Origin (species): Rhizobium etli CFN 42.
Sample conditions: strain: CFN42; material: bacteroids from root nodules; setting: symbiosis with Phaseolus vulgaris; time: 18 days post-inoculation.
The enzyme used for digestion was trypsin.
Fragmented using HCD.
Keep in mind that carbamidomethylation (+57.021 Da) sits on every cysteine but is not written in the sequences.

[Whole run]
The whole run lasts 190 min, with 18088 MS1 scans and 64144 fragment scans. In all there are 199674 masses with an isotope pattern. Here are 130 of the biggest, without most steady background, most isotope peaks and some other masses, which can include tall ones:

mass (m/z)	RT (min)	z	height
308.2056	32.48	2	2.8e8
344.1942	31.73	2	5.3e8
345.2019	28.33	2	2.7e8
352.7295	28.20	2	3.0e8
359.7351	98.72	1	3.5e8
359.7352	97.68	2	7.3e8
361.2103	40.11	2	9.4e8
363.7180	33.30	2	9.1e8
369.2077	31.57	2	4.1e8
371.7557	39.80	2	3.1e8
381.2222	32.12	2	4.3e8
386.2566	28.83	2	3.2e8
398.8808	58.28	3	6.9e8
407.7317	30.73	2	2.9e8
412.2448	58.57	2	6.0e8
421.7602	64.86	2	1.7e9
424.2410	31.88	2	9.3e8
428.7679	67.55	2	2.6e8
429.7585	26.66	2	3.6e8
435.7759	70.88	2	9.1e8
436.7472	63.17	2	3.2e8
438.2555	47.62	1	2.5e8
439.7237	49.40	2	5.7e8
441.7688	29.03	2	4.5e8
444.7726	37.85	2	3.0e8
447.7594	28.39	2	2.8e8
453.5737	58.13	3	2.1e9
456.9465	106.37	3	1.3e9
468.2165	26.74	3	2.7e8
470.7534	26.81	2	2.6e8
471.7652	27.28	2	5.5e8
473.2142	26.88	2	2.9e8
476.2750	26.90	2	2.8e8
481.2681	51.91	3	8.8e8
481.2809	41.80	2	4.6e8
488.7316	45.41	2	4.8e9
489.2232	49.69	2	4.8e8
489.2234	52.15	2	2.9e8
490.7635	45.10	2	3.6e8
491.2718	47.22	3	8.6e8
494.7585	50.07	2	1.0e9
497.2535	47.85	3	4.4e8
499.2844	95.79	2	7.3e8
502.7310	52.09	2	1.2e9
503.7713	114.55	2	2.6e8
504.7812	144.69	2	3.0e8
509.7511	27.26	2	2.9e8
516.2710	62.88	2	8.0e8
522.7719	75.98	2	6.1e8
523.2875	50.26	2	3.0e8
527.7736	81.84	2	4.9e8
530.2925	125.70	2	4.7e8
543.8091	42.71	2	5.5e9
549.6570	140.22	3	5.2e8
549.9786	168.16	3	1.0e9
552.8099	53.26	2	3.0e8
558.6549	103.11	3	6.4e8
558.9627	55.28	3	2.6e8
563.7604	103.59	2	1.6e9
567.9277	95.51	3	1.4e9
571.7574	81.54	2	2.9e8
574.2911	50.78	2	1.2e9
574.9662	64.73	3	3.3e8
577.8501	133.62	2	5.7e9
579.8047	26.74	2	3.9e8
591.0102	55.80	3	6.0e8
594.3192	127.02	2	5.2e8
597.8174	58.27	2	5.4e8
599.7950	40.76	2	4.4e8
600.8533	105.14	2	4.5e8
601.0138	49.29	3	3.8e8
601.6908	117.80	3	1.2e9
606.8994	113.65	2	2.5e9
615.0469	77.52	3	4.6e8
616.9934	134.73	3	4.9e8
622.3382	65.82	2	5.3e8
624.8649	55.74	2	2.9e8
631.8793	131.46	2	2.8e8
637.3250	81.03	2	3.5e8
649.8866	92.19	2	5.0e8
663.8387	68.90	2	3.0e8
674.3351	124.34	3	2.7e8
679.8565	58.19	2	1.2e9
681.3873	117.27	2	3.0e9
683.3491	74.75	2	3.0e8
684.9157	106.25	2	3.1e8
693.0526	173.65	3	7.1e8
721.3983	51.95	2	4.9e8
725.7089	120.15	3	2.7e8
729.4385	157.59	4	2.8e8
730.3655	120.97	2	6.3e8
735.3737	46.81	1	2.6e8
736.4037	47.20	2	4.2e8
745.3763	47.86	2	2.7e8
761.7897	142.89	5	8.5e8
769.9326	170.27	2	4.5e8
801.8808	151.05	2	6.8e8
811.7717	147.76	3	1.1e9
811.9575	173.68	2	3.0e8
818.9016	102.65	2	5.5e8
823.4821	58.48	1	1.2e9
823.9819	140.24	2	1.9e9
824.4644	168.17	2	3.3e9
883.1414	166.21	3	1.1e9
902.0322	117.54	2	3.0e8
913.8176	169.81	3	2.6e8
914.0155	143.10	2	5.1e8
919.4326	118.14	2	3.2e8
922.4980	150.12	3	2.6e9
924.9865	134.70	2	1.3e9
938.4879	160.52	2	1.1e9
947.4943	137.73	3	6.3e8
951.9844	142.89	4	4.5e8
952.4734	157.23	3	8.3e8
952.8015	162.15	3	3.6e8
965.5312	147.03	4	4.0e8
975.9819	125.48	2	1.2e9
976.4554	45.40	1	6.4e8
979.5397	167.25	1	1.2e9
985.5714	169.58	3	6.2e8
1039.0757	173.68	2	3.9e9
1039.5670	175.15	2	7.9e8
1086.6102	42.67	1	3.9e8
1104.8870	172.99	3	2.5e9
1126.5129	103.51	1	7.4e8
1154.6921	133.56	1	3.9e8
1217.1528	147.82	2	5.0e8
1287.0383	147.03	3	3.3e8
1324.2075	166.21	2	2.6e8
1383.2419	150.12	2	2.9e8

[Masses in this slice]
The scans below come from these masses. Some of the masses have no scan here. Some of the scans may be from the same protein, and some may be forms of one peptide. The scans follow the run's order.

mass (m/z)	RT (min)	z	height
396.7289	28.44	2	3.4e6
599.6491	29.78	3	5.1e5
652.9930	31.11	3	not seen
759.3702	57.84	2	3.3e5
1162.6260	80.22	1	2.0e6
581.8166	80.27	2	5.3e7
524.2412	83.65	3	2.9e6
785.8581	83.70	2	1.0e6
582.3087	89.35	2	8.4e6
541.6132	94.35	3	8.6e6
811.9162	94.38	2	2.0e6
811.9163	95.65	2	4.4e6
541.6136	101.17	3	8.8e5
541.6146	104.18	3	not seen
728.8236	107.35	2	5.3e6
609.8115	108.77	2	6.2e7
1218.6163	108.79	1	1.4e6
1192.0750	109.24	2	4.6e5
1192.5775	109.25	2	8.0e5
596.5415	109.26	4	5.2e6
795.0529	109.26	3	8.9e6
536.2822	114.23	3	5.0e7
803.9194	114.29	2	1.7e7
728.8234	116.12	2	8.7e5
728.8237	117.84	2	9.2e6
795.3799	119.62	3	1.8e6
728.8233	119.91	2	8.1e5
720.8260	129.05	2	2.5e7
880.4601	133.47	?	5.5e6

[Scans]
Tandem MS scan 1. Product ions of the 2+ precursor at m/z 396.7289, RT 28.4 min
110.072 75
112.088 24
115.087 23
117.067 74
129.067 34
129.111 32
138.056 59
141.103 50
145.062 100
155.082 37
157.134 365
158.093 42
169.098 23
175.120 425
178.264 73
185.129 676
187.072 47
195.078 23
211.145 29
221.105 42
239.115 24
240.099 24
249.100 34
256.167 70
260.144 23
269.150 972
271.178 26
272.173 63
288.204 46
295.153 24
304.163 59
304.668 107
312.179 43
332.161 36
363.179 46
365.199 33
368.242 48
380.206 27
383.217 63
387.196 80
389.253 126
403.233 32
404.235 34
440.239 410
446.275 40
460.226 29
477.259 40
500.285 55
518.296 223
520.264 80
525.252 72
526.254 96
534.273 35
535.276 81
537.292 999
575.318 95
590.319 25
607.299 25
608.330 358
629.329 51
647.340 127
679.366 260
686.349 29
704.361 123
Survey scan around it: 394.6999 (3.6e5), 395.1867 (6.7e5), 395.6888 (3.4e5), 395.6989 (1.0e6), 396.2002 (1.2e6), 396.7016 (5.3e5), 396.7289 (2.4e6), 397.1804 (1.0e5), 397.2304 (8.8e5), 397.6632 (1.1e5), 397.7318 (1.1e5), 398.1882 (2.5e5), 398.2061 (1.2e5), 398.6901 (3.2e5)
Plausible peptides:
- LAAPGAHR (near certain, 99%)
Peak labels:
175.120 y1+
312.179 y2+
383.217 y3+
440.239 y4+
537.292 y5+
269.150 y5++
608.330 y6+
304.668 y6++
679.366 y7+
185.129 b2+
256.167 b3+
158.093 y1-NH3+
295.153 y2-NH3+
520.264 y5-NH3+
157.134 a2+
129.067 int(GA)
141.103 int(AP-CO)
155.082 int(PG)
169.098 int(AP)
363.179 int(PGAH)
110.072 immonium H
112.088 immonium R-NH3

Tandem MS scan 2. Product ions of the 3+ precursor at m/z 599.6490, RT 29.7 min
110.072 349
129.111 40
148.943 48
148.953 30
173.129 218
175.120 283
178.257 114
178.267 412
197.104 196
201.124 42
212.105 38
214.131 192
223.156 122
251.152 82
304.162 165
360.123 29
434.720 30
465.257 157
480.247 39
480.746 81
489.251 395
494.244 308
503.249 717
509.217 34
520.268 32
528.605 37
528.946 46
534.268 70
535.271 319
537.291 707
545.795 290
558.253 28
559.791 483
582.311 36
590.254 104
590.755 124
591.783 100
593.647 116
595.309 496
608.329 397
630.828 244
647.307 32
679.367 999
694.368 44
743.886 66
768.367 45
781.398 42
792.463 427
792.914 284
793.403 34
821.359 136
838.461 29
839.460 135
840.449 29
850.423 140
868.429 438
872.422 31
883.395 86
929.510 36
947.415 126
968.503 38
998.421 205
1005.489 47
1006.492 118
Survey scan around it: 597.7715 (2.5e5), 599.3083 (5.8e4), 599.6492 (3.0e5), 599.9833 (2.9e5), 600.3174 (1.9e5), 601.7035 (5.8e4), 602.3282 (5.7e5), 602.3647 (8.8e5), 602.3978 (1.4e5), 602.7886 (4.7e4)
Compared with scan 1, the neutral mass is about 1004.48 Da heavier. The peaks in common include scan 1's y1+, y5+, y6+ and y7+.
Plausible peptides:
- GRPPASQSSHLAAPGAHR (near certain, 99%)
Peak labels:
175.120 y1+
537.291 y5+
608.329 y6+
679.367 y7+
929.510 y9+
465.257 y9++
743.886 y15++
528.605 y16+++
214.131 b2+
694.368 b7+
781.398 b8+
868.429 b9+
434.720 b9++
1005.489 b10+
503.249 b10++
559.791 b11++
595.309 b12++
630.828 b13++
520.268 y5-NH3+
197.104 b2-NH3+
850.423 b9-H2O+
494.244 b10-H2O++
593.647 p-H2O+++
223.156 int(HL-CO)
251.152 int(HL)
558.253 int(PASQSS)
110.072 immonium H

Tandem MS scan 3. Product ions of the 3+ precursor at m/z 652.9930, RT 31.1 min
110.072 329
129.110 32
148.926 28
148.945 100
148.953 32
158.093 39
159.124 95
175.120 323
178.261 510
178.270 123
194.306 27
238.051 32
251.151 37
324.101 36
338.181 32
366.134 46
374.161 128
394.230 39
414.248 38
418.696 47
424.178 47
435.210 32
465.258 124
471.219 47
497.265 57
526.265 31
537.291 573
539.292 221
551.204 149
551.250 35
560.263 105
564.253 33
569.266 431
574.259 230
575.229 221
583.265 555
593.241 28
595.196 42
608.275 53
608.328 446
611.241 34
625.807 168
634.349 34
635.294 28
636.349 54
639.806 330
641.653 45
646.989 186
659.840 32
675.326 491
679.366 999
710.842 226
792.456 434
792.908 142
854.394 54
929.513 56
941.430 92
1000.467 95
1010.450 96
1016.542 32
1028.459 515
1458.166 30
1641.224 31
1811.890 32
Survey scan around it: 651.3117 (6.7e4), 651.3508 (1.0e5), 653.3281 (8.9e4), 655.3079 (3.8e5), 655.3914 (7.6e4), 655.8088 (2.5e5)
Compared with scan 2, the neutral mass is about 160.03 Da heavier. Shared peaks include that scan's y1+, y5+, y6+, y7+, y9+ and y9++. Moved by the same mass, divided by the ion's charge: that scan's b2+ to 374.161 (b3+ here), b7+ to 854.394 (b8+ here), b8+ to 941.430 (b9+ here), b9+ to 1028.459 (b10+ here), b10++ to 583.265 (b11++ here).
Plausible peptides:
- CGRPPASQSSHLAAPGAHR (near certain, 99%)
Peak labels:
175.120 y1+
537.291 y5+
608.328 y6+
679.366 y7+
792.456 y8+
929.513 y9+
465.258 y9++
1016.542 y10+
659.840 y13++
374.161 b3+
471.219 b4+
854.394 b8+
941.430 b9+
1028.459 b10+
583.265 b11++
639.806 b12++
675.326 b13++
710.842 b14++
158.093 y1-NH3+
418.696 b8-H2O++
1010.450 b10-H2O+
574.259 b11-H2O++
1000.467 a10+
646.989 p-H2O+++
251.151 int(HL)
338.181 int(SHL)
110.072 immonium H

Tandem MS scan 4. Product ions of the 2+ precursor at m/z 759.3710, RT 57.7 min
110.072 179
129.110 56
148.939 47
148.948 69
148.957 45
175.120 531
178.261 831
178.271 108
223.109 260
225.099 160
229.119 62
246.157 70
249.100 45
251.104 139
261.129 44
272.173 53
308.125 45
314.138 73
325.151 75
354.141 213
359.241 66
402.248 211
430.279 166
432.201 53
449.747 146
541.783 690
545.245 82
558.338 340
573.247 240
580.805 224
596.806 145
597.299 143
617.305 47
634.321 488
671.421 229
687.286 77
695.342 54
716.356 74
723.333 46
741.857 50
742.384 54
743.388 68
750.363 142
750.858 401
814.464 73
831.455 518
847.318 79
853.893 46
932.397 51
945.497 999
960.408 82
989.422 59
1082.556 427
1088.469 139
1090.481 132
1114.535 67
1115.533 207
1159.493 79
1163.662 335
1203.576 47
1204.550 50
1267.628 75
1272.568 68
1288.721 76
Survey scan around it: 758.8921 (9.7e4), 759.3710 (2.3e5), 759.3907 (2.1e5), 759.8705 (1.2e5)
Plausible peptides:
- SYGQHNCIGAALAR (near certain, 99%)
Peak labels:
175.120 y1+
246.157 y2+
359.241 y3+
430.279 y4+
558.338 y6+
671.421 y7+
831.455 y8+
945.497 y9+
1082.556 y10+
541.783 y10++
1267.628 y12+
634.321 y12++
251.104 b2+
308.125 b3+
573.247 b5+
687.286 b6+
847.318 b7+
960.408 b8+
1088.469 b10+
1159.493 b11+
597.299 y11-NH3++
223.109 a2+
545.245 a5+
750.363 p-H2O++
750.858 p-NH3++
110.072 immonium H

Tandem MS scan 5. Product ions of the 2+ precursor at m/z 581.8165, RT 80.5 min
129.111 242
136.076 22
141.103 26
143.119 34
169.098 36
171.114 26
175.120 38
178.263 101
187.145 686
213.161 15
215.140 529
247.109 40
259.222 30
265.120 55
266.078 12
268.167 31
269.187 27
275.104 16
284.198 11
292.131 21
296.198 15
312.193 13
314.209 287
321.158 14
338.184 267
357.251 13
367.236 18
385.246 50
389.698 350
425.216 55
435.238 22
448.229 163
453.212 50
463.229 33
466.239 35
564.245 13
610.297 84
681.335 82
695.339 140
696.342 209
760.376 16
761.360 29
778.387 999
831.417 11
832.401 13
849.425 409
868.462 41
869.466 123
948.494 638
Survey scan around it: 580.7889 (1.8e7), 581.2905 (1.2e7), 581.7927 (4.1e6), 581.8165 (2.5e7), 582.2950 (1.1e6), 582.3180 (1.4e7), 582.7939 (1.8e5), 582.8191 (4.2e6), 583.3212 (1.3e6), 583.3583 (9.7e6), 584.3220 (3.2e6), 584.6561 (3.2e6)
Plausible peptides:
- TIVAPAFSNSR (near certain, 99%)
Peak labels:
175.120 y1+
463.229 y4+
610.297 y5+
681.335 y6+
778.387 y7+
389.698 y7++
849.425 y8+
425.216 y8++
948.494 y9+
215.140 b2+
314.209 b3+
385.246 b4+
760.376 y7-H2O+
761.360 y7-NH3+
831.417 y8-H2O+
832.401 y8-NH3+
466.239 y9-NH3++
296.198 b3-H2O+
367.236 b4-H2O+
187.145 a2+
357.251 a4+
141.103 int(AP-CO)
143.119 int(VA-CO)
169.098 int(AP)
171.114 int(VA)
213.161 int(IV)
268.167 int(VAP)
284.198 int(IVA)

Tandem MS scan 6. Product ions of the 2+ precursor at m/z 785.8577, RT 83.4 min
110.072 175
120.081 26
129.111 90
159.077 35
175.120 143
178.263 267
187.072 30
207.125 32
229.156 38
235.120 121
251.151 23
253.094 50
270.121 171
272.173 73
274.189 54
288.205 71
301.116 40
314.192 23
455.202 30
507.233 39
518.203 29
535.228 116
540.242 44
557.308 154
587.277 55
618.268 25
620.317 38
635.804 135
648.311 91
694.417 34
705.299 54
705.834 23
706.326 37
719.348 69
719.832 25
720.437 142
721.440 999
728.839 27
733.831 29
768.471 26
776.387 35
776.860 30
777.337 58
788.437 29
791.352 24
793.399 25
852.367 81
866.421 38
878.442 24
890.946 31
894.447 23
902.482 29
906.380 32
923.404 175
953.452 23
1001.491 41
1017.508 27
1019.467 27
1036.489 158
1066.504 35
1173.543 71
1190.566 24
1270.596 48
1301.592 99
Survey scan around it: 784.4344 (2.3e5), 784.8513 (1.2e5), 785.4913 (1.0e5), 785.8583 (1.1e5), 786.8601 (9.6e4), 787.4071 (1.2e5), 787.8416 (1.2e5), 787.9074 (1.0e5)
Plausible peptides:
- DANPHLAFSYGQHN (near certain, 99%)
Peak labels:
270.121 y2+
455.202 y4+
618.268 y5+
705.299 y6+
852.367 y7+
923.404 y8+
1036.489 y9+
1270.596 y11+
635.804 y11++
187.072 b2+
301.116 b3+
535.228 b5+
648.311 b6+
719.348 b7+
866.421 b8+
953.452 b9+
1173.543 b11+
587.277 b11++
1301.592 b12+
719.832 b13++
253.094 y2-NH3+
906.380 y8-NH3+
1019.467 y9-NH3+
518.203 b5-NH3+
159.077 a2+
507.233 a5+
620.317 a6+
776.860 p-H2O++
207.125 int(PH-CO)
235.120 int(PH)
251.151 int(HL)
110.072 immonium H
120.081 immonium F

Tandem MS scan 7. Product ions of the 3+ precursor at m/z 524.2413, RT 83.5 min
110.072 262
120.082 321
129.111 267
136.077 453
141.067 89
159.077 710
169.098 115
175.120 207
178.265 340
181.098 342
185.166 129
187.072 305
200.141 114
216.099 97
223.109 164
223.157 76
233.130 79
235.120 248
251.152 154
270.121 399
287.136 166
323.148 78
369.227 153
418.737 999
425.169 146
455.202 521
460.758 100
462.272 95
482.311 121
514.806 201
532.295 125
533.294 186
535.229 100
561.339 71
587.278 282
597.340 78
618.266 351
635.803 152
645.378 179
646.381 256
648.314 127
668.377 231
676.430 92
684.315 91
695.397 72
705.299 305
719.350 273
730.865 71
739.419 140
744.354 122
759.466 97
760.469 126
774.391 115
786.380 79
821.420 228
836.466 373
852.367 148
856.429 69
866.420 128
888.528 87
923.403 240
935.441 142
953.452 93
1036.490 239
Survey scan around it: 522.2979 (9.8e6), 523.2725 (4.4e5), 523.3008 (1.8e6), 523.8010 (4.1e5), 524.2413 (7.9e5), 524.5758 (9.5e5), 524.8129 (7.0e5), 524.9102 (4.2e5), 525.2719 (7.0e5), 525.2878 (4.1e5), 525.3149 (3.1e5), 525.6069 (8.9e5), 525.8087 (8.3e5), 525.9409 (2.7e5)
Same neutral mass as scan 6, in a different charge state and at about the same time. Recurring here: that scan's y2+, y4+, y5+, y6+, y7+, y8+, y9+ and y11++.
Plausible peptides:
- DANPHLAFSYGQHN (near certain, 99%)
Peak labels:
270.121 y2+
455.202 y4+
618.266 y5+
705.299 y6+
852.367 y7+
923.403 y8+
1036.490 y9+
635.803 y11++
187.072 b2+
535.229 b5+
648.314 b6+
719.350 b7+
866.420 b8+
953.452 b9+
587.278 b11++
684.315 y12-NH3++
935.441 b9-H2O+
159.077 a2+
223.157 int(HL-CO)
235.120 int(PH)
251.152 int(HL)
323.148 int(GQH)
110.072 immonium H
120.082 immonium F
136.077 immonium Y

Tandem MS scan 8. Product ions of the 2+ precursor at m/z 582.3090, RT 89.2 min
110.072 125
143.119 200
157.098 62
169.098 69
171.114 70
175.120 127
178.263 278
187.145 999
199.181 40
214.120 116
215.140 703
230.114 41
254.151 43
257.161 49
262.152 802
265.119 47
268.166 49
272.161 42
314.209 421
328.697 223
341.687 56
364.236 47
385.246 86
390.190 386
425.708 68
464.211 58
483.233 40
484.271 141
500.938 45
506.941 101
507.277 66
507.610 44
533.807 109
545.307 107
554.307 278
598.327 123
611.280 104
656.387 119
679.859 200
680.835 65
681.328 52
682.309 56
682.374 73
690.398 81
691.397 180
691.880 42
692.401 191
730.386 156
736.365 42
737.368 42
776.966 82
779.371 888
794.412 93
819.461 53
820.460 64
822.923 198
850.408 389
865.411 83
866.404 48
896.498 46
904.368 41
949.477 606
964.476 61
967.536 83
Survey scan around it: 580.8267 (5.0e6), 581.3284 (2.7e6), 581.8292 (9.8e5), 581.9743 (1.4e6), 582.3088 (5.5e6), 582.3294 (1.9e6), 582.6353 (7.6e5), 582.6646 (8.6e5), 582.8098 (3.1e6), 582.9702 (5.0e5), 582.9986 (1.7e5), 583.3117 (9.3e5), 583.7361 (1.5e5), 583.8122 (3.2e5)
Relative to scan 5, this peptide measures about 0.98 Da heavier. Recurring here: scan 5's b2+, b3+, b4+ and y1+. Shifted by that mass, divided by the ion's charge: scan 5's y4+ to 464.211, y5+ to 611.280, y7+ to 779.371, y7++ to 390.190, y8+ to 850.408.
Plausible peptides:
- TIVAPAFSN[+0.9840]SR (near certain, 99%)
Peak labels:
175.120 y1+
262.152 y2+
464.211 y4+
611.280 y5+
779.371 y7+
390.190 y7++
850.408 y8+
425.708 y8++
949.477 y9+
215.140 b2+
314.209 b3+
385.246 b4+
187.145 a2+
143.119 int(VA-CO)
169.098 int(AP)
171.114 int(VA)
268.166 int(VAP)

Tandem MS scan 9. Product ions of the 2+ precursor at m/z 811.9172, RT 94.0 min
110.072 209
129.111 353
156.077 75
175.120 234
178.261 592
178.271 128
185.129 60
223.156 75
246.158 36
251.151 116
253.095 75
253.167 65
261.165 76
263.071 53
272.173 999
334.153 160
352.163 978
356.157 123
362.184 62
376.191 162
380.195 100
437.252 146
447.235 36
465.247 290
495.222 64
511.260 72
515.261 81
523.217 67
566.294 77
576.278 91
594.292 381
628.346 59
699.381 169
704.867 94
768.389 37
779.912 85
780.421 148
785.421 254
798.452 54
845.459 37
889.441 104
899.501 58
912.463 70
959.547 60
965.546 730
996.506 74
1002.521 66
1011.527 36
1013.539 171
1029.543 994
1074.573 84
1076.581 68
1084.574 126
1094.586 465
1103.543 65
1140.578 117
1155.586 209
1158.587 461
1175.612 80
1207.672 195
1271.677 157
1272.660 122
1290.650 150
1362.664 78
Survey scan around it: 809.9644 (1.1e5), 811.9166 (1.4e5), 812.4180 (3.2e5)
Plausible peptides:
- VDHIEPSPEM[+15.9949]LALR (very likely, 90%)
Peak labels:
175.120 y1+
845.459 y7+
1029.543 y9+
1158.587 y10+
1271.677 y11+
704.867 y12++
352.163 b3+
465.247 b4+
594.292 b5+
965.546 y9-CH4SO+
1011.527 y9-H2O+
1094.586 y10-CH4SO+
1140.578 y10-H2O+
1207.672 y11-CH4SO+
334.153 b3-H2O+
447.235 b4-H2O+
576.278 b5-H2O+
437.252 a4+
566.294 a5+
362.184 int(HIE-H2O)
380.195 int(HIE)
495.222 int(DHIE)
110.072 immonium H

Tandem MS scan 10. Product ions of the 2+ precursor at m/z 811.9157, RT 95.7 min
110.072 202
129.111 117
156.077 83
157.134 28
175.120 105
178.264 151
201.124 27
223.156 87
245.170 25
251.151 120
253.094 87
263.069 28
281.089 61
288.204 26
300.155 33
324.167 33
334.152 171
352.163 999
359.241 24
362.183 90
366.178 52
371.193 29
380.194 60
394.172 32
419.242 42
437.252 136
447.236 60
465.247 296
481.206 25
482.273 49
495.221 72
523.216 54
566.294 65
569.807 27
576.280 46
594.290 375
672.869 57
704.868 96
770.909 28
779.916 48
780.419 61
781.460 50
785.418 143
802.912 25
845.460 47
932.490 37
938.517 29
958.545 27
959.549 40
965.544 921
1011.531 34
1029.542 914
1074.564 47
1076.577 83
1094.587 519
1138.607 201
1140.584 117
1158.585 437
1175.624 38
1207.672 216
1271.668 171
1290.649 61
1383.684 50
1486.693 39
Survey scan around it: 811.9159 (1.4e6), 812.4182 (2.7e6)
The same precursor as scan 9, but 2 min later. Shared peaks include scan 9's b4+, b5+, y1+, y7+, y9+, y10+, y11+ and y12++.
Plausible peptides:
- VDHIEPSPEM[+15.9949]LALR (near certain, 99%)
Peak labels:
175.120 y1+
288.204 y2+
359.241 y3+
845.460 y7+
932.490 y8+
1029.542 y9+
1158.585 y10+
1271.668 y11+
704.868 y12++
352.163 b3+
465.247 b4+
594.290 b5+
781.460 y7-CH4SO+
965.544 y9-CH4SO+
1011.531 y9-H2O+
1094.587 y10-CH4SO+
1140.584 y10-H2O+
1207.672 y11-CH4SO+
672.869 y12-CH4SO++
334.152 b3-H2O+
447.236 b4-H2O+
576.280 b5-H2O+
324.167 a3+
437.252 a4+
566.294 a5+
779.916 p-CH4SO++
802.912 p-H2O++
223.156 int(HI-CO)
251.151 int(HI)
253.094 int(DH)
362.183 int(HIE-H2O)
366.178 int(DHI)
380.194 int(HIE)
495.221 int(DHIE)
110.072 immonium H
780.419 p-CH4SO++ iso1

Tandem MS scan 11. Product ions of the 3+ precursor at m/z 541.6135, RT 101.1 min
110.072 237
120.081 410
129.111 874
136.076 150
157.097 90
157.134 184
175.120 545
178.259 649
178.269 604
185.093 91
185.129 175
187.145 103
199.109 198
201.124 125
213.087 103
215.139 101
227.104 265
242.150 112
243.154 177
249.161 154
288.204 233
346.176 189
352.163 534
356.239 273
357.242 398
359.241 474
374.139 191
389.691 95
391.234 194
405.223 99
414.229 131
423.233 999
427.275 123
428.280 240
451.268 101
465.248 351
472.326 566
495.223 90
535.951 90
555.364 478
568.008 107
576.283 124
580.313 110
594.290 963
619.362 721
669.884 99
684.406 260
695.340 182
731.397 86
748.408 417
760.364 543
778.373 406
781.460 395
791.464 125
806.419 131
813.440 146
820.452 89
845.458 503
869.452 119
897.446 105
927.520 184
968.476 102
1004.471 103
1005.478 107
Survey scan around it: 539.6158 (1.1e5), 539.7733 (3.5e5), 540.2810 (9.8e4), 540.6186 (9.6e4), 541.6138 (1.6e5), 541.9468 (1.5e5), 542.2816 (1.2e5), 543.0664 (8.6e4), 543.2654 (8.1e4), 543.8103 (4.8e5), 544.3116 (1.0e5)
Same neutral mass as scan 9, in a different charge state, but 7 min later. Shared peaks include scan 9's b3+, b4+, b5+, y1+ and y7+.
Plausible peptides:
- VDHIEPSPEM[+15.9949]LALR (near certain, 99%)
Peak labels:
175.120 y1+
288.204 y2+
359.241 y3+
472.326 y4+
619.362 y5+
748.408 y6+
845.458 y7+
423.233 y7++
352.163 b3+
465.248 b4+
594.290 b5+
346.176 b6++
778.373 b7+
389.691 b7++
1004.471 b9+
555.364 y5-CH4SO+
684.406 y6-CH4SO+
781.460 y7-CH4SO+
391.234 y7-CH4SO++
414.229 y7-H2O++
576.283 b5-H2O+
760.364 b7-H2O+
157.097 int(PS-CO)
157.134 int(LA-CO)
185.093 int(PS)
185.129 int(LA)
199.109 int(EP-CO)
227.104 int(EP)
374.139 int(PEM[+15.9949])
495.223 int(DHIE)
110.072 immonium H
1005.478 b9+ iso1

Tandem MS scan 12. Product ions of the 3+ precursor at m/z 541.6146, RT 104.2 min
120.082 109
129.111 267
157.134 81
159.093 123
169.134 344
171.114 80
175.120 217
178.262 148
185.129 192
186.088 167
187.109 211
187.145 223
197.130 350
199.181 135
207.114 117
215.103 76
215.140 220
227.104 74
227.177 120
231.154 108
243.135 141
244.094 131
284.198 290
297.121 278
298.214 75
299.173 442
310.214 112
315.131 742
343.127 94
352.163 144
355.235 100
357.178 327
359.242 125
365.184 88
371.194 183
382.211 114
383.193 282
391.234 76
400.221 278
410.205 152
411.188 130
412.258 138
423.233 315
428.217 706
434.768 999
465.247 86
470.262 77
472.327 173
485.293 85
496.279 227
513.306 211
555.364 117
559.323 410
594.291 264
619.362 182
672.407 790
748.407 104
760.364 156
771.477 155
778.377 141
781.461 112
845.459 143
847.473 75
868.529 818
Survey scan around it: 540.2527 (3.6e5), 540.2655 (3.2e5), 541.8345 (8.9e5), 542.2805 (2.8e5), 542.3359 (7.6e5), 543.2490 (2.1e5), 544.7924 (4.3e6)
Same neutral mass as scan 9, in a different charge state, but 10 min later. The peaks in common include scan 9's b3+, b4+, b5+, y1+ and y7+.
Plausible peptides:
- VDHIEPSPEM[+15.9949]LALR (near certain, 99%)
Peak labels:
175.120 y1+
359.242 y3+
472.327 y4+
619.362 y5+
748.407 y6+
845.459 y7+
423.233 y7++
215.103 b2+
352.163 b3+
465.247 b4+
594.291 b5+
778.377 b7+
555.364 y5-CH4SO+
781.461 y7-CH4SO+
391.234 y7-CH4SO++
760.364 b7-H2O+
187.109 a2+

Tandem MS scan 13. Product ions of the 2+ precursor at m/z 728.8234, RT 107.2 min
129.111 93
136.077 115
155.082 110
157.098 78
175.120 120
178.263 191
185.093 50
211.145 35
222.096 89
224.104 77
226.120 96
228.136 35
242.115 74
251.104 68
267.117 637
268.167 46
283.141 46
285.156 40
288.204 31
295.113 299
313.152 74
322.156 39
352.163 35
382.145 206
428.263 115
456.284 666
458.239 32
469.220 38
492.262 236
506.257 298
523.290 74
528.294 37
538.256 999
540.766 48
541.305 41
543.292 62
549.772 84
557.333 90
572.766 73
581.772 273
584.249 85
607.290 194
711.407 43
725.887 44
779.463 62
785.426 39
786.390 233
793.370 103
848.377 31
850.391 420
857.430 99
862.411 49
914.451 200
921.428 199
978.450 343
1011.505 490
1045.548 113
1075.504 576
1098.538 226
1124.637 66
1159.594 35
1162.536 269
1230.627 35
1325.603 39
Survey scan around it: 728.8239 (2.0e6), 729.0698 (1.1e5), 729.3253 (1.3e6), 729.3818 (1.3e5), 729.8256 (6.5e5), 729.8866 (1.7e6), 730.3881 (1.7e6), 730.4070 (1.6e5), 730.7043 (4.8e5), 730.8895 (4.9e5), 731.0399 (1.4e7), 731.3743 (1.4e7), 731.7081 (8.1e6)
Plausible peptides:
- MYSPGAGWDGIM[+15.9949]R (near certain, 99%)
Peak labels:
175.120 y1+
322.156 y2+
492.262 y4+
607.290 y5+
793.370 y6+
850.391 y7+
921.428 y8+
978.450 y9+
1075.504 y10+
538.256 y10++
1162.536 y11+
581.772 y11++
1325.603 y12+
295.113 b2+
382.145 b3+
428.263 y4-CH4SO+
543.292 y5-CH4SO+
786.390 y7-CH4SO+
857.430 y8-CH4SO+
914.451 y9-CH4SO+
1011.505 y10-CH4SO+
506.257 y10-CH4SO++
1098.538 y11-CH4SO+
549.772 y11-CH4SO++
572.766 y11-H2O++
267.117 a2+
155.082 int(PG)
157.098 int(SP-CO)
185.093 int(SP)
224.104 int(SPG-H2O)
226.120 int(PGA)
242.115 int(SPG)
251.104 int(YS)
283.141 int(PGAG)
313.152 int(SPGA)
469.220 int(PGAGW)
584.249 int(PGAGWD)
136.077 immonium Y

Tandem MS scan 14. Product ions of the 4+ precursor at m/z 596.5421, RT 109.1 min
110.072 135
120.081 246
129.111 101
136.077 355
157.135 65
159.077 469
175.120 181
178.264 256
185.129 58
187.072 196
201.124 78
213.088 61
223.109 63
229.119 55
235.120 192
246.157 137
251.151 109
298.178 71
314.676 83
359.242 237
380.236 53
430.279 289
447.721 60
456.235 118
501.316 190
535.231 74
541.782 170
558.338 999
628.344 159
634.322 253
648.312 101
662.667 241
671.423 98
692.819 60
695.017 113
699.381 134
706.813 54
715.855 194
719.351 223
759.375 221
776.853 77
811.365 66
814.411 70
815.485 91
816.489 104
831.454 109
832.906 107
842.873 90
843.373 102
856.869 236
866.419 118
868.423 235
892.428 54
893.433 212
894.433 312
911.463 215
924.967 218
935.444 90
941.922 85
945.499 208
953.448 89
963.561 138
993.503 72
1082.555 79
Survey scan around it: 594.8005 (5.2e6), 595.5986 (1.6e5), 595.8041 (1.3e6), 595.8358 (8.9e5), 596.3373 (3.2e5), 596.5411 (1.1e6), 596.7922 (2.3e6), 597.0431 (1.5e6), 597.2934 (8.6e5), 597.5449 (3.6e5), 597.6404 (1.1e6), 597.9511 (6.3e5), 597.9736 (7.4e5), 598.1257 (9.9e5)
Compared with scan 7, this peptide measures about 812.44 Da heavier. The peaks in common include scan 7's b2+, b5+, b6+, b7+, b8+ and b9+. Shifted by that mass: scan 7's y2+ to 1082.555 (y10+ here).
Plausible peptides:
- DANPHLAFSYGQHNCIGAALAR (near certain, 99%)
Peak labels:
175.120 y1+
246.157 y2+
359.242 y3+
430.279 y4+
501.316 y5+
558.338 y6+
671.423 y7+
831.454 y8+
945.499 y9+
1082.555 y10+
541.782 y10++
634.322 y12++
715.855 y13++
759.375 y14++
832.906 y15++
868.423 y16++
924.967 y17++
993.503 y18++
662.667 y18+++
695.017 y19+++
187.072 b2+
535.231 b5+
648.312 b6+
719.351 b7+
866.419 b8+
953.448 b9+
776.853 b14++
856.869 b15++
941.922 b17++
935.444 b9-H2O+
159.077 a2+
157.135 int(LA-CO)
185.129 int(LA)
235.120 int(PH)
251.151 int(HL)
110.072 immonium H
120.081 immonium F
136.077 immonium Y

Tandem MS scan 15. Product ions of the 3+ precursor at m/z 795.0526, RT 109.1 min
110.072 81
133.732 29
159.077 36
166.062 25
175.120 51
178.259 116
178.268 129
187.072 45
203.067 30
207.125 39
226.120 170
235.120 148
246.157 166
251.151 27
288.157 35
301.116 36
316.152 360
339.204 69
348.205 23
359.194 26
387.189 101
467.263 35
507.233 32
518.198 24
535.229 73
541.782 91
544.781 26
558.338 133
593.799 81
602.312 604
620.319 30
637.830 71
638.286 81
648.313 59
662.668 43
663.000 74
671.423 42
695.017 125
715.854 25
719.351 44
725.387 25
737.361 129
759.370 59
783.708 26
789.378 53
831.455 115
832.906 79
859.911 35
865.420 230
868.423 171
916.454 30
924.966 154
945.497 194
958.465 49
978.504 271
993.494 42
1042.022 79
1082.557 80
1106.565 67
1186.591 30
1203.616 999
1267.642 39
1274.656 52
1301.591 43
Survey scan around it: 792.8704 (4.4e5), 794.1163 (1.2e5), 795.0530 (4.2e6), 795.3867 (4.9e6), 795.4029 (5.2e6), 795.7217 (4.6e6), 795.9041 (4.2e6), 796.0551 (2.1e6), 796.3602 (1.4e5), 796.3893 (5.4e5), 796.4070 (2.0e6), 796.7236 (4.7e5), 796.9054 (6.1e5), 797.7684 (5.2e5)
The same neutral mass as scan 14, at another charge and at about the same time. The peaks in common include scan 14's y10++, y13++, y14++, y15++, y16++, y17++, y18++ and y19+++.
Plausible peptides:
- DANPHLAFSYGQHNCIGAALAR (near certain, 99%)
Peak labels:
175.120 y1+
246.157 y2+
558.338 y6+
671.423 y7+
831.455 y8+
945.497 y9+
1082.557 y10+
541.782 y10++
1267.642 y12+
715.854 y13++
759.370 y14++
832.906 y15++
868.423 y16++
924.966 y17++
993.494 y18++
1042.022 y19++
695.017 y19+++
187.072 b2+
301.116 b3+
535.229 b5+
648.313 b6+
719.351 b7+
1301.591 b12+
859.911 y16-NH3++
916.454 y17-NH3++
518.198 b5-NH3+
159.077 a2+
507.233 a5+
620.319 a6+
789.378 p-NH3+++
348.205 int(PHL)
110.072 immonium H
Probable co-eluting peptide: SDLAPQIQVNYDAR (2+), giving b2+ 203.067, b3+ 316.152, b4+ 387.189, b7+ 725.387, y6+ 737.361, y7+ 865.420, y8+ 978.504, y9+ 1106.565, y10+ 1203.616, y11+ 1274.656

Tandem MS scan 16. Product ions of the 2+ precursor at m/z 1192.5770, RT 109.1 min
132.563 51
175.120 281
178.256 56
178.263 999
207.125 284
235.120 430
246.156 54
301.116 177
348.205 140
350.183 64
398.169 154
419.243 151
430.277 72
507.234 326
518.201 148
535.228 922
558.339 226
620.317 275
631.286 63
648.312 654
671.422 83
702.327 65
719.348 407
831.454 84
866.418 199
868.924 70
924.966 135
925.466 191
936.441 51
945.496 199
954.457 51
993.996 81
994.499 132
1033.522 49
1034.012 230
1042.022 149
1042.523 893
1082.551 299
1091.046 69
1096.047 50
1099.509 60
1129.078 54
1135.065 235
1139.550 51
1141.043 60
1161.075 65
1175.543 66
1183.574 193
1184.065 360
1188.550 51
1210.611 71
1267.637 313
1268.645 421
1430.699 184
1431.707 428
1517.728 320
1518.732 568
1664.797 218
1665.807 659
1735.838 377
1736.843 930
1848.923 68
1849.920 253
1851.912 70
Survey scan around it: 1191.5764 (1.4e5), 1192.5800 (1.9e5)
Plausible peptides:
- DANPHLAFSYGQHNCIGAALAR selected as M+1 (near certain, 99%)
Peak labels:
175.120 y1+
246.156 y2+
430.277 y4+
558.339 y6+
671.422 y7+
831.454 y8+
945.496 y9+
1082.551 y10+
1210.611 y11+
1267.637 y12+
1430.699 y13+
1517.728 y14+
1664.797 y15+
1735.838 y16+
1848.923 y17+
924.966 y17++
1042.022 y19++
301.116 b3+
398.169 b4+
535.228 b5+
648.312 b6+
719.348 b7+
866.418 b8+
518.201 b5-NH3+
631.286 b6-NH3+
702.327 b7-NH3+
507.234 a5+
620.317 a6+
207.125 int(PH-CO)
235.120 int(PH)
348.205 int(PHL)
419.243 int(PHLA)
925.466 y17++ iso1
1042.523 y19++ iso1
1268.645 y12+ iso1
1431.707 y13+ iso1
1518.732 y14+ iso1
1665.807 y15+ iso1
1736.843 y16+ iso1
1849.920 y17+ iso1

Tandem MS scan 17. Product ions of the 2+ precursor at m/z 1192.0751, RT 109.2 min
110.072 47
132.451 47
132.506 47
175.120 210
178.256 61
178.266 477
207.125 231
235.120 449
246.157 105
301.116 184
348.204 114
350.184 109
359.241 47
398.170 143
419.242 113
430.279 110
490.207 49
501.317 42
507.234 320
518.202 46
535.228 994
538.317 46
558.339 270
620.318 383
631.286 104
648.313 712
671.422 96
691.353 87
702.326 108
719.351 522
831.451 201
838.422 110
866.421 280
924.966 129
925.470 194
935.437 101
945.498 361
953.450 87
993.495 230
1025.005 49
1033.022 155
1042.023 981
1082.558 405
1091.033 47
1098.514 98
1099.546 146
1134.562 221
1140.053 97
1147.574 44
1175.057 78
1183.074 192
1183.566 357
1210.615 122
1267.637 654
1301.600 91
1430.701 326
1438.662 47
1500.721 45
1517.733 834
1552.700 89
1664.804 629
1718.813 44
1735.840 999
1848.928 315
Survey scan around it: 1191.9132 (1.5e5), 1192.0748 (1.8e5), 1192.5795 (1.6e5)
Same neutral mass as scan 15, at another charge and at about the same time. Recurring here: scan 15's y7+, y8+, y9+, y10+, y12+, y17++, y18++ and y19++.
Plausible peptides:
- DANPHLAFSYGQHNCIGAALAR (near certain, 99%)
Peak labels:
175.120 y1+
246.157 y2+
359.241 y3+
430.279 y4+
501.317 y5+
558.339 y6+
671.422 y7+
831.451 y8+
945.498 y9+
1082.558 y10+
1210.615 y11+
1267.637 y12+
1430.701 y13+
1517.733 y14+
1664.804 y15+
1735.840 y16+
1848.928 y17+
924.966 y17++
993.495 y18++
1042.023 y19++
1134.562 y21++
301.116 b3+
398.170 b4+
535.228 b5+
648.313 b6+
719.351 b7+
866.421 b8+
953.450 b9+
1301.600 b12+
1438.662 b13+
1552.700 b14+
1500.721 y14-NH3+
1718.813 y16-NH3+
1033.022 y19-H2O++
518.202 b5-NH3+
631.286 b6-NH3+
702.326 b7-NH3+
935.437 b9-H2O+
1098.514 b10-H2O+
507.234 a5+
620.318 a6+
691.353 a7+
838.422 a8+
1183.074 p-H2O++
1183.566 p-NH3++
207.125 int(PH-CO)
235.120 int(PH)
348.204 int(PHL)
419.242 int(PHLA)
110.072 immonium H
925.470 y17++ iso1

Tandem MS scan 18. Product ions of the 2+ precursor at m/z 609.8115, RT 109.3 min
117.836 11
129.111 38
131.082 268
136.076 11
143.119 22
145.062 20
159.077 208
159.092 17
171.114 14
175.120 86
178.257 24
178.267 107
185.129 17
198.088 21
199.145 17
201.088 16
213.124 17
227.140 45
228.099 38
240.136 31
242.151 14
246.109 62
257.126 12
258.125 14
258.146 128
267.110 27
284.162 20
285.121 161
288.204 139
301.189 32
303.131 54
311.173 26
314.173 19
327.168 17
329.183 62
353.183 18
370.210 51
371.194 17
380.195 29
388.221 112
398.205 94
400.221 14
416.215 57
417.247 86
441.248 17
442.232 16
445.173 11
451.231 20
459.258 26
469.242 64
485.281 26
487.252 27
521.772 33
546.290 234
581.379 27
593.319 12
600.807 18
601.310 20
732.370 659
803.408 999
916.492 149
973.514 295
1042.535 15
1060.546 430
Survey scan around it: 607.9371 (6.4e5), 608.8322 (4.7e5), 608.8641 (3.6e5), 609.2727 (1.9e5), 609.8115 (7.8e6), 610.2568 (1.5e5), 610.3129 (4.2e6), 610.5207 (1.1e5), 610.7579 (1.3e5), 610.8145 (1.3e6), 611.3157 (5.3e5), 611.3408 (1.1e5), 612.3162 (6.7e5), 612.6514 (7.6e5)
Plausible peptides:
- SASGLAWEELR (near certain, 99%)
Peak labels:
175.120 y1+
288.204 y2+
417.247 y3+
546.290 y4+
732.370 y5+
803.408 y6+
916.492 y7+
973.514 y8+
1060.546 y9+
159.077 b2+
246.109 b3+
303.131 b4+
416.215 b5+
487.252 b6+
400.221 y3-NH3+
1042.535 y9-H2O+
521.772 y9-H2O++
228.099 b3-H2O+
285.121 b4-H2O+
398.205 b5-H2O+
469.242 b6-H2O+
131.082 a2+
388.221 a5+
459.258 a6+
600.807 p-H2O++
143.119 int(GL-CO)
145.062 int(SG)
171.114 int(GL)
185.129 int(LA)
240.136 int(SGL-H2O)
242.151 int(GLA)
258.125 int(AW)
258.146 int(SGL)
329.183 int(ASGL)
445.173 int(WEE)
159.092 immonium W
601.310 p-H2O++ iso1

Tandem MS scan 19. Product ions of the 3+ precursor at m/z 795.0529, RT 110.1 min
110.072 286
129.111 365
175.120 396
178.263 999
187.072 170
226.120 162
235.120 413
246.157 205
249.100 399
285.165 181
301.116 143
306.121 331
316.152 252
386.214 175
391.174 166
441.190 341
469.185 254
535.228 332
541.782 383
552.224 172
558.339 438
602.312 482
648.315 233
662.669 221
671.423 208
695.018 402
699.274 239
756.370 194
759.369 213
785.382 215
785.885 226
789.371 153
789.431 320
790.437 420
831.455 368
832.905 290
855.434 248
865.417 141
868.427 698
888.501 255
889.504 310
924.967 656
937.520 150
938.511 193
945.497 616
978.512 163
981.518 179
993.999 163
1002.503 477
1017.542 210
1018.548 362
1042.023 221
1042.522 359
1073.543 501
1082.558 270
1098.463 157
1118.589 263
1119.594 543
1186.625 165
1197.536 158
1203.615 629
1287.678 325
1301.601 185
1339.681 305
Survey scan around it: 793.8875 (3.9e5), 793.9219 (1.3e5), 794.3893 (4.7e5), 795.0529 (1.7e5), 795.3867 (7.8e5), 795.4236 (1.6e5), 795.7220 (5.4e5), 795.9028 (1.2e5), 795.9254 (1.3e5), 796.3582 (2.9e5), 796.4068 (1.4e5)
Same precursor as scan 15. The peaks in common include scan 15's y10+, y10++, y14++, y15++, y16++, y17++, y19++ and y19+++.
Plausible peptides:
- DANPHLAFSYGQHNCIGAALAR (near certain, 99%)
Peak labels:
175.120 y1+
246.157 y2+
558.339 y6+
671.423 y7+
831.455 y8+
945.497 y9+
1082.558 y10+
541.782 y10++
759.369 y14++
832.905 y15++
868.427 y16++
924.967 y17++
1042.023 y19++
695.018 y19+++
187.072 b2+
301.116 b3+
535.228 b5+
648.315 b6+
1301.601 b12+
110.072 immonium H
1042.522 y19++ iso1

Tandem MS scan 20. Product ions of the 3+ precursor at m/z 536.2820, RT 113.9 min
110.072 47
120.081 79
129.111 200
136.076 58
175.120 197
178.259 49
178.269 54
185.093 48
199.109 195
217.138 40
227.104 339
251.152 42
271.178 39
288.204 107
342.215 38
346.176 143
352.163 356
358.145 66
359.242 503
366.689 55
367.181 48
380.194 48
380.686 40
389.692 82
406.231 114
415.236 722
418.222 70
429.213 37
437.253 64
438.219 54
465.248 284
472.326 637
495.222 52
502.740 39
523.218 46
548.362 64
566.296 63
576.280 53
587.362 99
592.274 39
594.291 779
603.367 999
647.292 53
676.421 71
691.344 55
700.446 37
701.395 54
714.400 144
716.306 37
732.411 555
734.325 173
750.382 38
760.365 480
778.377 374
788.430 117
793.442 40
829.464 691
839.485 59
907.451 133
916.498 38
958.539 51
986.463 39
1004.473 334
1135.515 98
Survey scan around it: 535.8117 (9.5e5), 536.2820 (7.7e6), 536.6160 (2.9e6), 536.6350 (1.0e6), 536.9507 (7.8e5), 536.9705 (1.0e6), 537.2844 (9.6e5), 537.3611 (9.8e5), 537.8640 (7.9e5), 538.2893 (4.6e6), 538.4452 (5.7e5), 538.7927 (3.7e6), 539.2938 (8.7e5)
Against scan 10, this peptide measures about 15.99 Da lighter. Recurring here: scan 10's b3+, b4+, b5+, y1+, y2+ and y3+. Shifted by that mass: scan 10's y7+ to 829.464, y8+ to 916.498.
Plausible peptides:
- VDHIEPSPEMLALR (near certain, 99%)
Peak labels:
175.120 y1+
288.204 y2+
359.242 y3+
472.326 y4+
603.367 y5+
732.411 y6+
829.464 y7+
415.236 y7++
916.498 y8+
352.163 b3+
465.248 b4+
594.291 b5+
691.344 b6+
346.176 b6++
778.377 b7+
389.692 b7++
438.219 b8++
1004.473 b9+
502.740 b9++
1135.515 b10+
271.178 y2-NH3+
342.215 y3-NH3+
714.400 y6-H2O+
406.231 y7-H2O++
576.280 b5-H2O+
760.365 b7-H2O+
380.686 b7-H2O++
429.213 b8-H2O++
986.463 b9-H2O+
437.253 a4+
566.296 a5+
750.382 a7+
185.093 int(PS)
199.109 int(EP-CO)
227.104 int(EP)
251.152 int(HI)
358.145 int(PEM)
380.194 int(HIE)
495.222 int(DHIE)
110.072 immonium H

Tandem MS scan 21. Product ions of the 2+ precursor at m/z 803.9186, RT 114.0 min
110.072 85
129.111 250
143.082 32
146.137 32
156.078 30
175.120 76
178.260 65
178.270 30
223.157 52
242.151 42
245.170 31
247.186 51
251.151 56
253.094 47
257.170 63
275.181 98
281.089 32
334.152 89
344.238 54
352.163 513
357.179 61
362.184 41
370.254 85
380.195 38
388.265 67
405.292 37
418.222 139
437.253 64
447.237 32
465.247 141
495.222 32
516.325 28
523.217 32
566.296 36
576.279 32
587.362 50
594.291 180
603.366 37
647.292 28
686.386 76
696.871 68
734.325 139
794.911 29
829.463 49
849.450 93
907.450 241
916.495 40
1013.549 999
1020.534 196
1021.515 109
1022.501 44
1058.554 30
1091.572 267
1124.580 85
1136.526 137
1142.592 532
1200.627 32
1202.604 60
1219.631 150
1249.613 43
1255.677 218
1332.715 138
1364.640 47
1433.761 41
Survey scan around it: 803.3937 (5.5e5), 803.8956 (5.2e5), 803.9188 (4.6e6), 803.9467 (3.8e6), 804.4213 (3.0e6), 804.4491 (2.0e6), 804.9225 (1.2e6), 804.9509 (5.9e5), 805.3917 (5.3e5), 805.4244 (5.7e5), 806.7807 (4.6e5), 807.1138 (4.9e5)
Same neutral mass as scan 20, in a different charge state and at about the same time. Shared peaks include scan 20's b3+, b4+, b5+, y1+, y5+, y7+ and y8+.
Plausible peptides:
- VDHIEPSPEMLALR (near certain, 99%)
Peak labels:
175.120 y1+
603.366 y5+
829.463 y7+
916.495 y8+
1013.549 y9+
1142.592 y10+
1255.677 y11+
696.871 y12++
352.163 b3+
465.247 b4+
594.291 b5+
1124.580 y10-H2O+
334.152 b3-H2O+
447.237 b4-H2O+
576.279 b5-H2O+
437.253 a4+
566.296 a5+
794.911 p-H2O++
223.157 int(HI-CO)
251.151 int(HI)
253.094 int(DH)
362.184 int(HIE-H2O)
380.195 int(HIE)
495.222 int(DHIE)
110.072 immonium H

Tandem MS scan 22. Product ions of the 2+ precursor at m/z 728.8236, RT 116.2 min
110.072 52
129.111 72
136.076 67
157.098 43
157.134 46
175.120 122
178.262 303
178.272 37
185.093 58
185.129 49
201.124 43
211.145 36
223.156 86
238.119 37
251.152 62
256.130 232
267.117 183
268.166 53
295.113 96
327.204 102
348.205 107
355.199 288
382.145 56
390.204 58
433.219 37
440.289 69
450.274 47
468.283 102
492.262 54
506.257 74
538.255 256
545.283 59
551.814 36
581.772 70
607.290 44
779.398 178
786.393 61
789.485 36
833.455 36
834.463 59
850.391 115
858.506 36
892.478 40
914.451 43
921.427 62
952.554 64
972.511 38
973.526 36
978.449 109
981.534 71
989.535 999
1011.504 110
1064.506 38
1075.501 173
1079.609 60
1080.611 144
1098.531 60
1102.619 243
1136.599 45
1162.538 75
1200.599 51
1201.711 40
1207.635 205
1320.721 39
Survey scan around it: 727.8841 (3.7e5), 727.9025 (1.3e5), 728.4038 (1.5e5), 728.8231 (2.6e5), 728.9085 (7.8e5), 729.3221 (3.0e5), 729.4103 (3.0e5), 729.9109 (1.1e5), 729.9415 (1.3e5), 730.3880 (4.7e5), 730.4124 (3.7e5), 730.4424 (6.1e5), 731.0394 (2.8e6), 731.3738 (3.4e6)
Same precursor as scan 13, but 9 min later. Recurring here: that scan's y5+, y7+, y8+, y9+, y10+, y10++, y11+ and y11++.
Plausible peptides:
- MYSPGAGWDGIM[+15.9949]R (near certain, 99%)
Peak labels:
175.120 y1+
492.262 y4+
607.290 y5+
850.391 y7+
921.427 y8+
978.449 y9+
1075.501 y10+
538.255 y10++
1162.538 y11+
581.772 y11++
295.113 b2+
382.145 b3+
786.393 y7-CH4SO+
914.451 y9-CH4SO+
1011.504 y10-CH4SO+
506.257 y10-CH4SO++
1098.531 y11-CH4SO+
267.117 a2+
136.076 immonium Y

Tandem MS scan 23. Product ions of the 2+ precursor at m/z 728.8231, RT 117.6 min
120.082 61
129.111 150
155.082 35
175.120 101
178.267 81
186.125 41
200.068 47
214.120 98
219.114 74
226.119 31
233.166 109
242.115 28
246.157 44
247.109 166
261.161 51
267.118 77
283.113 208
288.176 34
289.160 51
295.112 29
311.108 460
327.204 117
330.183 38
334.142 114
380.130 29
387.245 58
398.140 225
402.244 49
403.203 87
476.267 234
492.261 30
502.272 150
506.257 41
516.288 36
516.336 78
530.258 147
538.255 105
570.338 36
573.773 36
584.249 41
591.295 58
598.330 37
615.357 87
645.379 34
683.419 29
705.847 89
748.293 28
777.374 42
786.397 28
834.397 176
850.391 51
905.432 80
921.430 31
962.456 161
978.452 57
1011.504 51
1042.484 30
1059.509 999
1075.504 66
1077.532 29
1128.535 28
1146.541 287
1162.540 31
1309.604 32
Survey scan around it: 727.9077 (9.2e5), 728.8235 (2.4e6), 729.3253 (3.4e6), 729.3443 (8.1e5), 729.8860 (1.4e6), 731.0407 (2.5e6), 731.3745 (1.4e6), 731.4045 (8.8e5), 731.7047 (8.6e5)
Plausible peptides:
- M[+15.9949]YSPGAGWDGIMR (near certain, 99%)
Peak labels:
175.120 y1+
476.267 y4+
591.295 y5+
777.374 y6+
834.397 y7+
905.432 y8+
962.456 y9+
1059.509 y10+
530.258 y10++
1146.541 y11+
573.773 y11++
1309.604 y12+
311.108 b2+
398.140 b3+
1042.484 y10-NH3+
1128.535 y11-H2O+
247.109 b2-CH4SO+
334.142 b3-CH4SO+
380.130 b3-H2O+
283.113 a2+
155.082 int(PG)
226.119 int(PGA)
242.115 int(SPG)
584.249 int(PGAGWD)

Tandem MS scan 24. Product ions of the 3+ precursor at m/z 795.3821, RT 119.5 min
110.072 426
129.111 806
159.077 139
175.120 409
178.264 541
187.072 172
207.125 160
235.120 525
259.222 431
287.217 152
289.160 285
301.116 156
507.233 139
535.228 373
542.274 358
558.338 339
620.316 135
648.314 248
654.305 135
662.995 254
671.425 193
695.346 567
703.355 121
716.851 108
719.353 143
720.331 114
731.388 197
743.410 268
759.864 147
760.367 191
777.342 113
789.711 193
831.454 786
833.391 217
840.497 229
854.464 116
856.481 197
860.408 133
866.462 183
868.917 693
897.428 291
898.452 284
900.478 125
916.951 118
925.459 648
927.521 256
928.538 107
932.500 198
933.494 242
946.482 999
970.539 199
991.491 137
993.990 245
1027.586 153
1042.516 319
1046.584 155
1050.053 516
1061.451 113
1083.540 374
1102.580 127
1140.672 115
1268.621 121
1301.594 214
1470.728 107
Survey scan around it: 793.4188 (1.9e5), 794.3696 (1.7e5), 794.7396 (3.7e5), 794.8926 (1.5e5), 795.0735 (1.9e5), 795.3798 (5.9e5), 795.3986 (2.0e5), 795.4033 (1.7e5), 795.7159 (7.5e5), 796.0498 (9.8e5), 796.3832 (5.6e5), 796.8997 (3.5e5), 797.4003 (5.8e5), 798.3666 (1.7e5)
Relative to scan 14, this peptide measures about 0.99 Da heavier. Shared peaks include that scan's b2+, b5+, b6+, b7+, y1+, y6+, y7+ and y8+. Shifted by that mass, divided by the ion's charge: that scan's b14++ to 777.342, y9+ to 946.482, y10+ to 1083.540, y10++ to 542.274, y14++ to 759.864.
Plausible peptides:
- DANPHLAFSYGQHN[+0.9840]CIGAALAR (near certain, 99%)
Peak labels:
175.120 y1+
558.338 y6+
671.425 y7+
831.454 y8+
946.482 y9+
1083.540 y10+
542.274 y10++
1268.621 y12+
759.864 y14++
833.391 y15++
868.917 y16++
925.459 y17++
993.990 y18++
1042.516 y19++
695.346 y19+++
187.072 b2+
301.116 b3+
535.228 b5+
648.314 b6+
719.353 b7+
1301.594 b12+
777.342 b14++
860.408 y16-NH3++
916.951 y17-NH3++
159.077 a2+
507.233 a5+
620.316 a6+
789.711 p-NH3+++
207.125 int(PH-CO)
235.120 int(PH)
110.072 immonium H
760.367 y14++ iso1

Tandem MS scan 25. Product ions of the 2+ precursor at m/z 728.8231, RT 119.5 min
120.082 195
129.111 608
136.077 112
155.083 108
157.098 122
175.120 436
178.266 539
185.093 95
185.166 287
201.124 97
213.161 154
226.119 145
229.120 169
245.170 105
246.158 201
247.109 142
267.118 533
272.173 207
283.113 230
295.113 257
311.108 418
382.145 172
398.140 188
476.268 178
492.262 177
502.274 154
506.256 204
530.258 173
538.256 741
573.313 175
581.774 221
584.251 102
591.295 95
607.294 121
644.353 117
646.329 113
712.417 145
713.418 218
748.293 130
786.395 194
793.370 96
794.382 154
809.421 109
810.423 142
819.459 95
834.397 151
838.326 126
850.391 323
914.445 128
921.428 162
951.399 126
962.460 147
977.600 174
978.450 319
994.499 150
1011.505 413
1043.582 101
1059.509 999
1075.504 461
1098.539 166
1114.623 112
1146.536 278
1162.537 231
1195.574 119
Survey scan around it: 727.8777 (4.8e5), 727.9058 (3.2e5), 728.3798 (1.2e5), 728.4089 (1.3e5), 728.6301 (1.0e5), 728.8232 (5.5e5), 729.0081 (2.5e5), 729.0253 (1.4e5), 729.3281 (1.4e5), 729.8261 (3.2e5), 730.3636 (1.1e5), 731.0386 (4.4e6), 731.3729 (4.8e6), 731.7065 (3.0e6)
Same precursor as scan 13, but 12 min later. Recurring here: that scan's y6+, y7+, y8+, y9+, y10+, y10++, y11+ and y11++.
Plausible peptides:
- MYSPGAGWDGIM[+15.9949]R (near certain, 98%)
Peak labels:
175.120 y1+
492.262 y4+
607.294 y5+
793.370 y6+
850.391 y7+
921.428 y8+
978.450 y9+
1075.504 y10+
538.256 y10++
1162.537 y11+
581.774 y11++
295.113 b2+
382.145 b3+
786.395 y7-CH4SO+
1011.505 y10-CH4SO+
506.256 y10-CH4SO++
1098.539 y11-CH4SO+
267.118 a2+
226.119 int(PGA)
584.251 int(PGAGWD)
136.077 immonium Y

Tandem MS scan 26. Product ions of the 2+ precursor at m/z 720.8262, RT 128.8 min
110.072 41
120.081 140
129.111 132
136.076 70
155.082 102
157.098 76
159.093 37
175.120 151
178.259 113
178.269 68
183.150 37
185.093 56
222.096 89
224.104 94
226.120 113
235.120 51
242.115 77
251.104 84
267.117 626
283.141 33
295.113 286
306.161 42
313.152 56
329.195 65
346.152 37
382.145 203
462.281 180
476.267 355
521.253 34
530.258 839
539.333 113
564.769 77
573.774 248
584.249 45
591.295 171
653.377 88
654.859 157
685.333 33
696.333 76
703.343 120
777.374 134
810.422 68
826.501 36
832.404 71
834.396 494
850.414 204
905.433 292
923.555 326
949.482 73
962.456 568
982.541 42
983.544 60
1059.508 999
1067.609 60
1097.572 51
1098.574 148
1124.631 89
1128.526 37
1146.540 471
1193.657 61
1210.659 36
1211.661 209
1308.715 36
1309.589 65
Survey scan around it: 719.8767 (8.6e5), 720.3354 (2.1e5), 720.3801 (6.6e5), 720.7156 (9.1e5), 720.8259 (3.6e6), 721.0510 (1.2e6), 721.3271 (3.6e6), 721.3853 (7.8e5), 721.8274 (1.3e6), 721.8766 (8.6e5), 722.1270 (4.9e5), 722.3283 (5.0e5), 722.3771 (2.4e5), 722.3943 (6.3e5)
Compared with scan 23, the neutral mass is about 15.99 Da lighter. Recurring here: scan 23's y6+, y7+, y8+, y9+, y10+, y10++, y11+ and y11++. Moved by the same mass: that scan's b2+ to 295.113, b3+ to 382.145.
Plausible peptides:
- MYSPGAGWDGIMR (near certain, 99%)
Peak labels:
175.120 y1+
306.161 y2+
476.267 y4+
591.295 y5+
777.374 y6+
834.396 y7+
905.433 y8+
962.456 y9+
1059.508 y10+
530.258 y10++
1146.540 y11+
573.774 y11++
295.113 b2+
382.145 b3+
521.253 y10-H2O++
1128.526 y11-H2O+
564.769 y11-H2O++
267.117 a2+
155.082 int(PG)
157.098 int(SP-CO)
185.093 int(SP)
224.104 int(SPG-H2O)
226.120 int(PGA)
242.115 int(SPG)
251.104 int(YS)
283.141 int(PGAG)
313.152 int(SPGA)
584.249 int(PGAGWD)
136.076 immonium Y
159.093 immonium W

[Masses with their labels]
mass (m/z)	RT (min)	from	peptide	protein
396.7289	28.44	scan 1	LAAPGAHR	Cytochrome p450 monooxygenase protein (Q8KLD9)
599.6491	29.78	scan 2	GRPPASQSSHLAAPGAHR	Cytochrome p450 monooxygenase protein (Q8KLD9)
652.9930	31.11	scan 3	CGRPPASQSSHLAAPGAHR	Cytochrome p450 monooxygenase protein (Q8KLD9)
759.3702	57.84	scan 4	SYGQHNCIGAALAR	Cytochrome p450 monooxygenase protein (Q8KLD9)
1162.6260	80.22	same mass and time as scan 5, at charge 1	TIVAPAFSNSR	Cytochrome p450 monooxygenase protein (Q8KLD9)
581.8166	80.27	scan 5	TIVAPAFSNSR	Cytochrome p450 monooxygenase protein (Q8KLD9)
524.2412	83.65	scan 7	DANPHLAFSYGQHN	Cytochrome p450 monooxygenase protein (Q8KLD9)
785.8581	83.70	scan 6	DANPHLAFSYGQHN	Cytochrome p450 monooxygenase protein (Q8KLD9)
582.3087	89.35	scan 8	TIVAPAFSN[+0.9840]SR	Cytochrome p450 monooxygenase protein (Q8KLD9)
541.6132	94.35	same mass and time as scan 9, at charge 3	VDHIEPSPEM[+15.9949]LALR	Cytochrome p450 monooxygenase protein (Q8KLD9)
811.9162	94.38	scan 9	VDHIEPSPEM[+15.9949]LALR	Cytochrome p450 monooxygenase protein (Q8KLD9)
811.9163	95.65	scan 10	VDHIEPSPEM[+15.9949]LALR	Cytochrome p450 monooxygenase protein (Q8KLD9)
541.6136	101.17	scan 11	VDHIEPSPEM[+15.9949]LALR	Cytochrome p450 monooxygenase protein (Q8KLD9)
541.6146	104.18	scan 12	VDHIEPSPEM[+15.9949]LALR	Cytochrome p450 monooxygenase protein (Q8KLD9)
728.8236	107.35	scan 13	MYSPGAGWDGIM[+15.9949]R	Cytochrome p450 monooxygenase protein (Q8KLD9)
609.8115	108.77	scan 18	SASGLAWEELR	Cytochrome p450 monooxygenase protein (Q8KLD9)
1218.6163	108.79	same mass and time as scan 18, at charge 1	SASGLAWEELR	Cytochrome p450 monooxygenase protein (Q8KLD9)
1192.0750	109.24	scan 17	DANPHLAFSYGQHNCIGAALAR	Cytochrome p450 monooxygenase protein (Q8KLD9)
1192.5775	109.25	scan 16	DANPHLAFSYGQHNCIGAALAR selected as M+1	Cytochrome p450 monooxygenase protein (Q8KLD9)
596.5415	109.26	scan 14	DANPHLAFSYGQHNCIGAALAR	Cytochrome p450 monooxygenase protein (Q8KLD9)
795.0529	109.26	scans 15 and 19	DANPHLAFSYGQHNCIGAALAR	Cytochrome p450 monooxygenase protein (Q8KLD9)
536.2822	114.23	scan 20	VDHIEPSPEMLALR	Cytochrome p450 monooxygenase protein (Q8KLD9)
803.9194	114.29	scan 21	VDHIEPSPEMLALR	Cytochrome p450 monooxygenase protein (Q8KLD9)
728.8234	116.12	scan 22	MYSPGAGWDGIM[+15.9949]R	Cytochrome p450 monooxygenase protein (Q8KLD9)
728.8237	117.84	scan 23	M[+15.9949]YSPGAGWDGIMR	Cytochrome p450 monooxygenase protein (Q8KLD9)
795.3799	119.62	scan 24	DANPHLAFSYGQHN[+0.9840]CIGAALAR	Cytochrome p450 monooxygenase protein (Q8KLD9)
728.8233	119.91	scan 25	MYSPGAGWDGIM[+15.9949]R	Cytochrome p450 monooxygenase protein (Q8KLD9)
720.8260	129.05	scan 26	MYSPGAGWDGIMR	Cytochrome p450 monooxygenase protein (Q8KLD9)
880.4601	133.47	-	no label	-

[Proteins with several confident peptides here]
- Scans 1, 2, 3, 4, 5, 6, 7, 8, 9, 10, 11, 12, 13, 14, 15, 16, 17, 18, 19, 20, 21, 22, 23, 24, 25 and 26: 10 peptides of Cytochrome p450 monooxygenase protein (RHE_PD00252, Q8KLD9). These scans cover residues 14-27, 97-107, 180-190, 279-291, 335-356 and 401-419 of its 426 residues.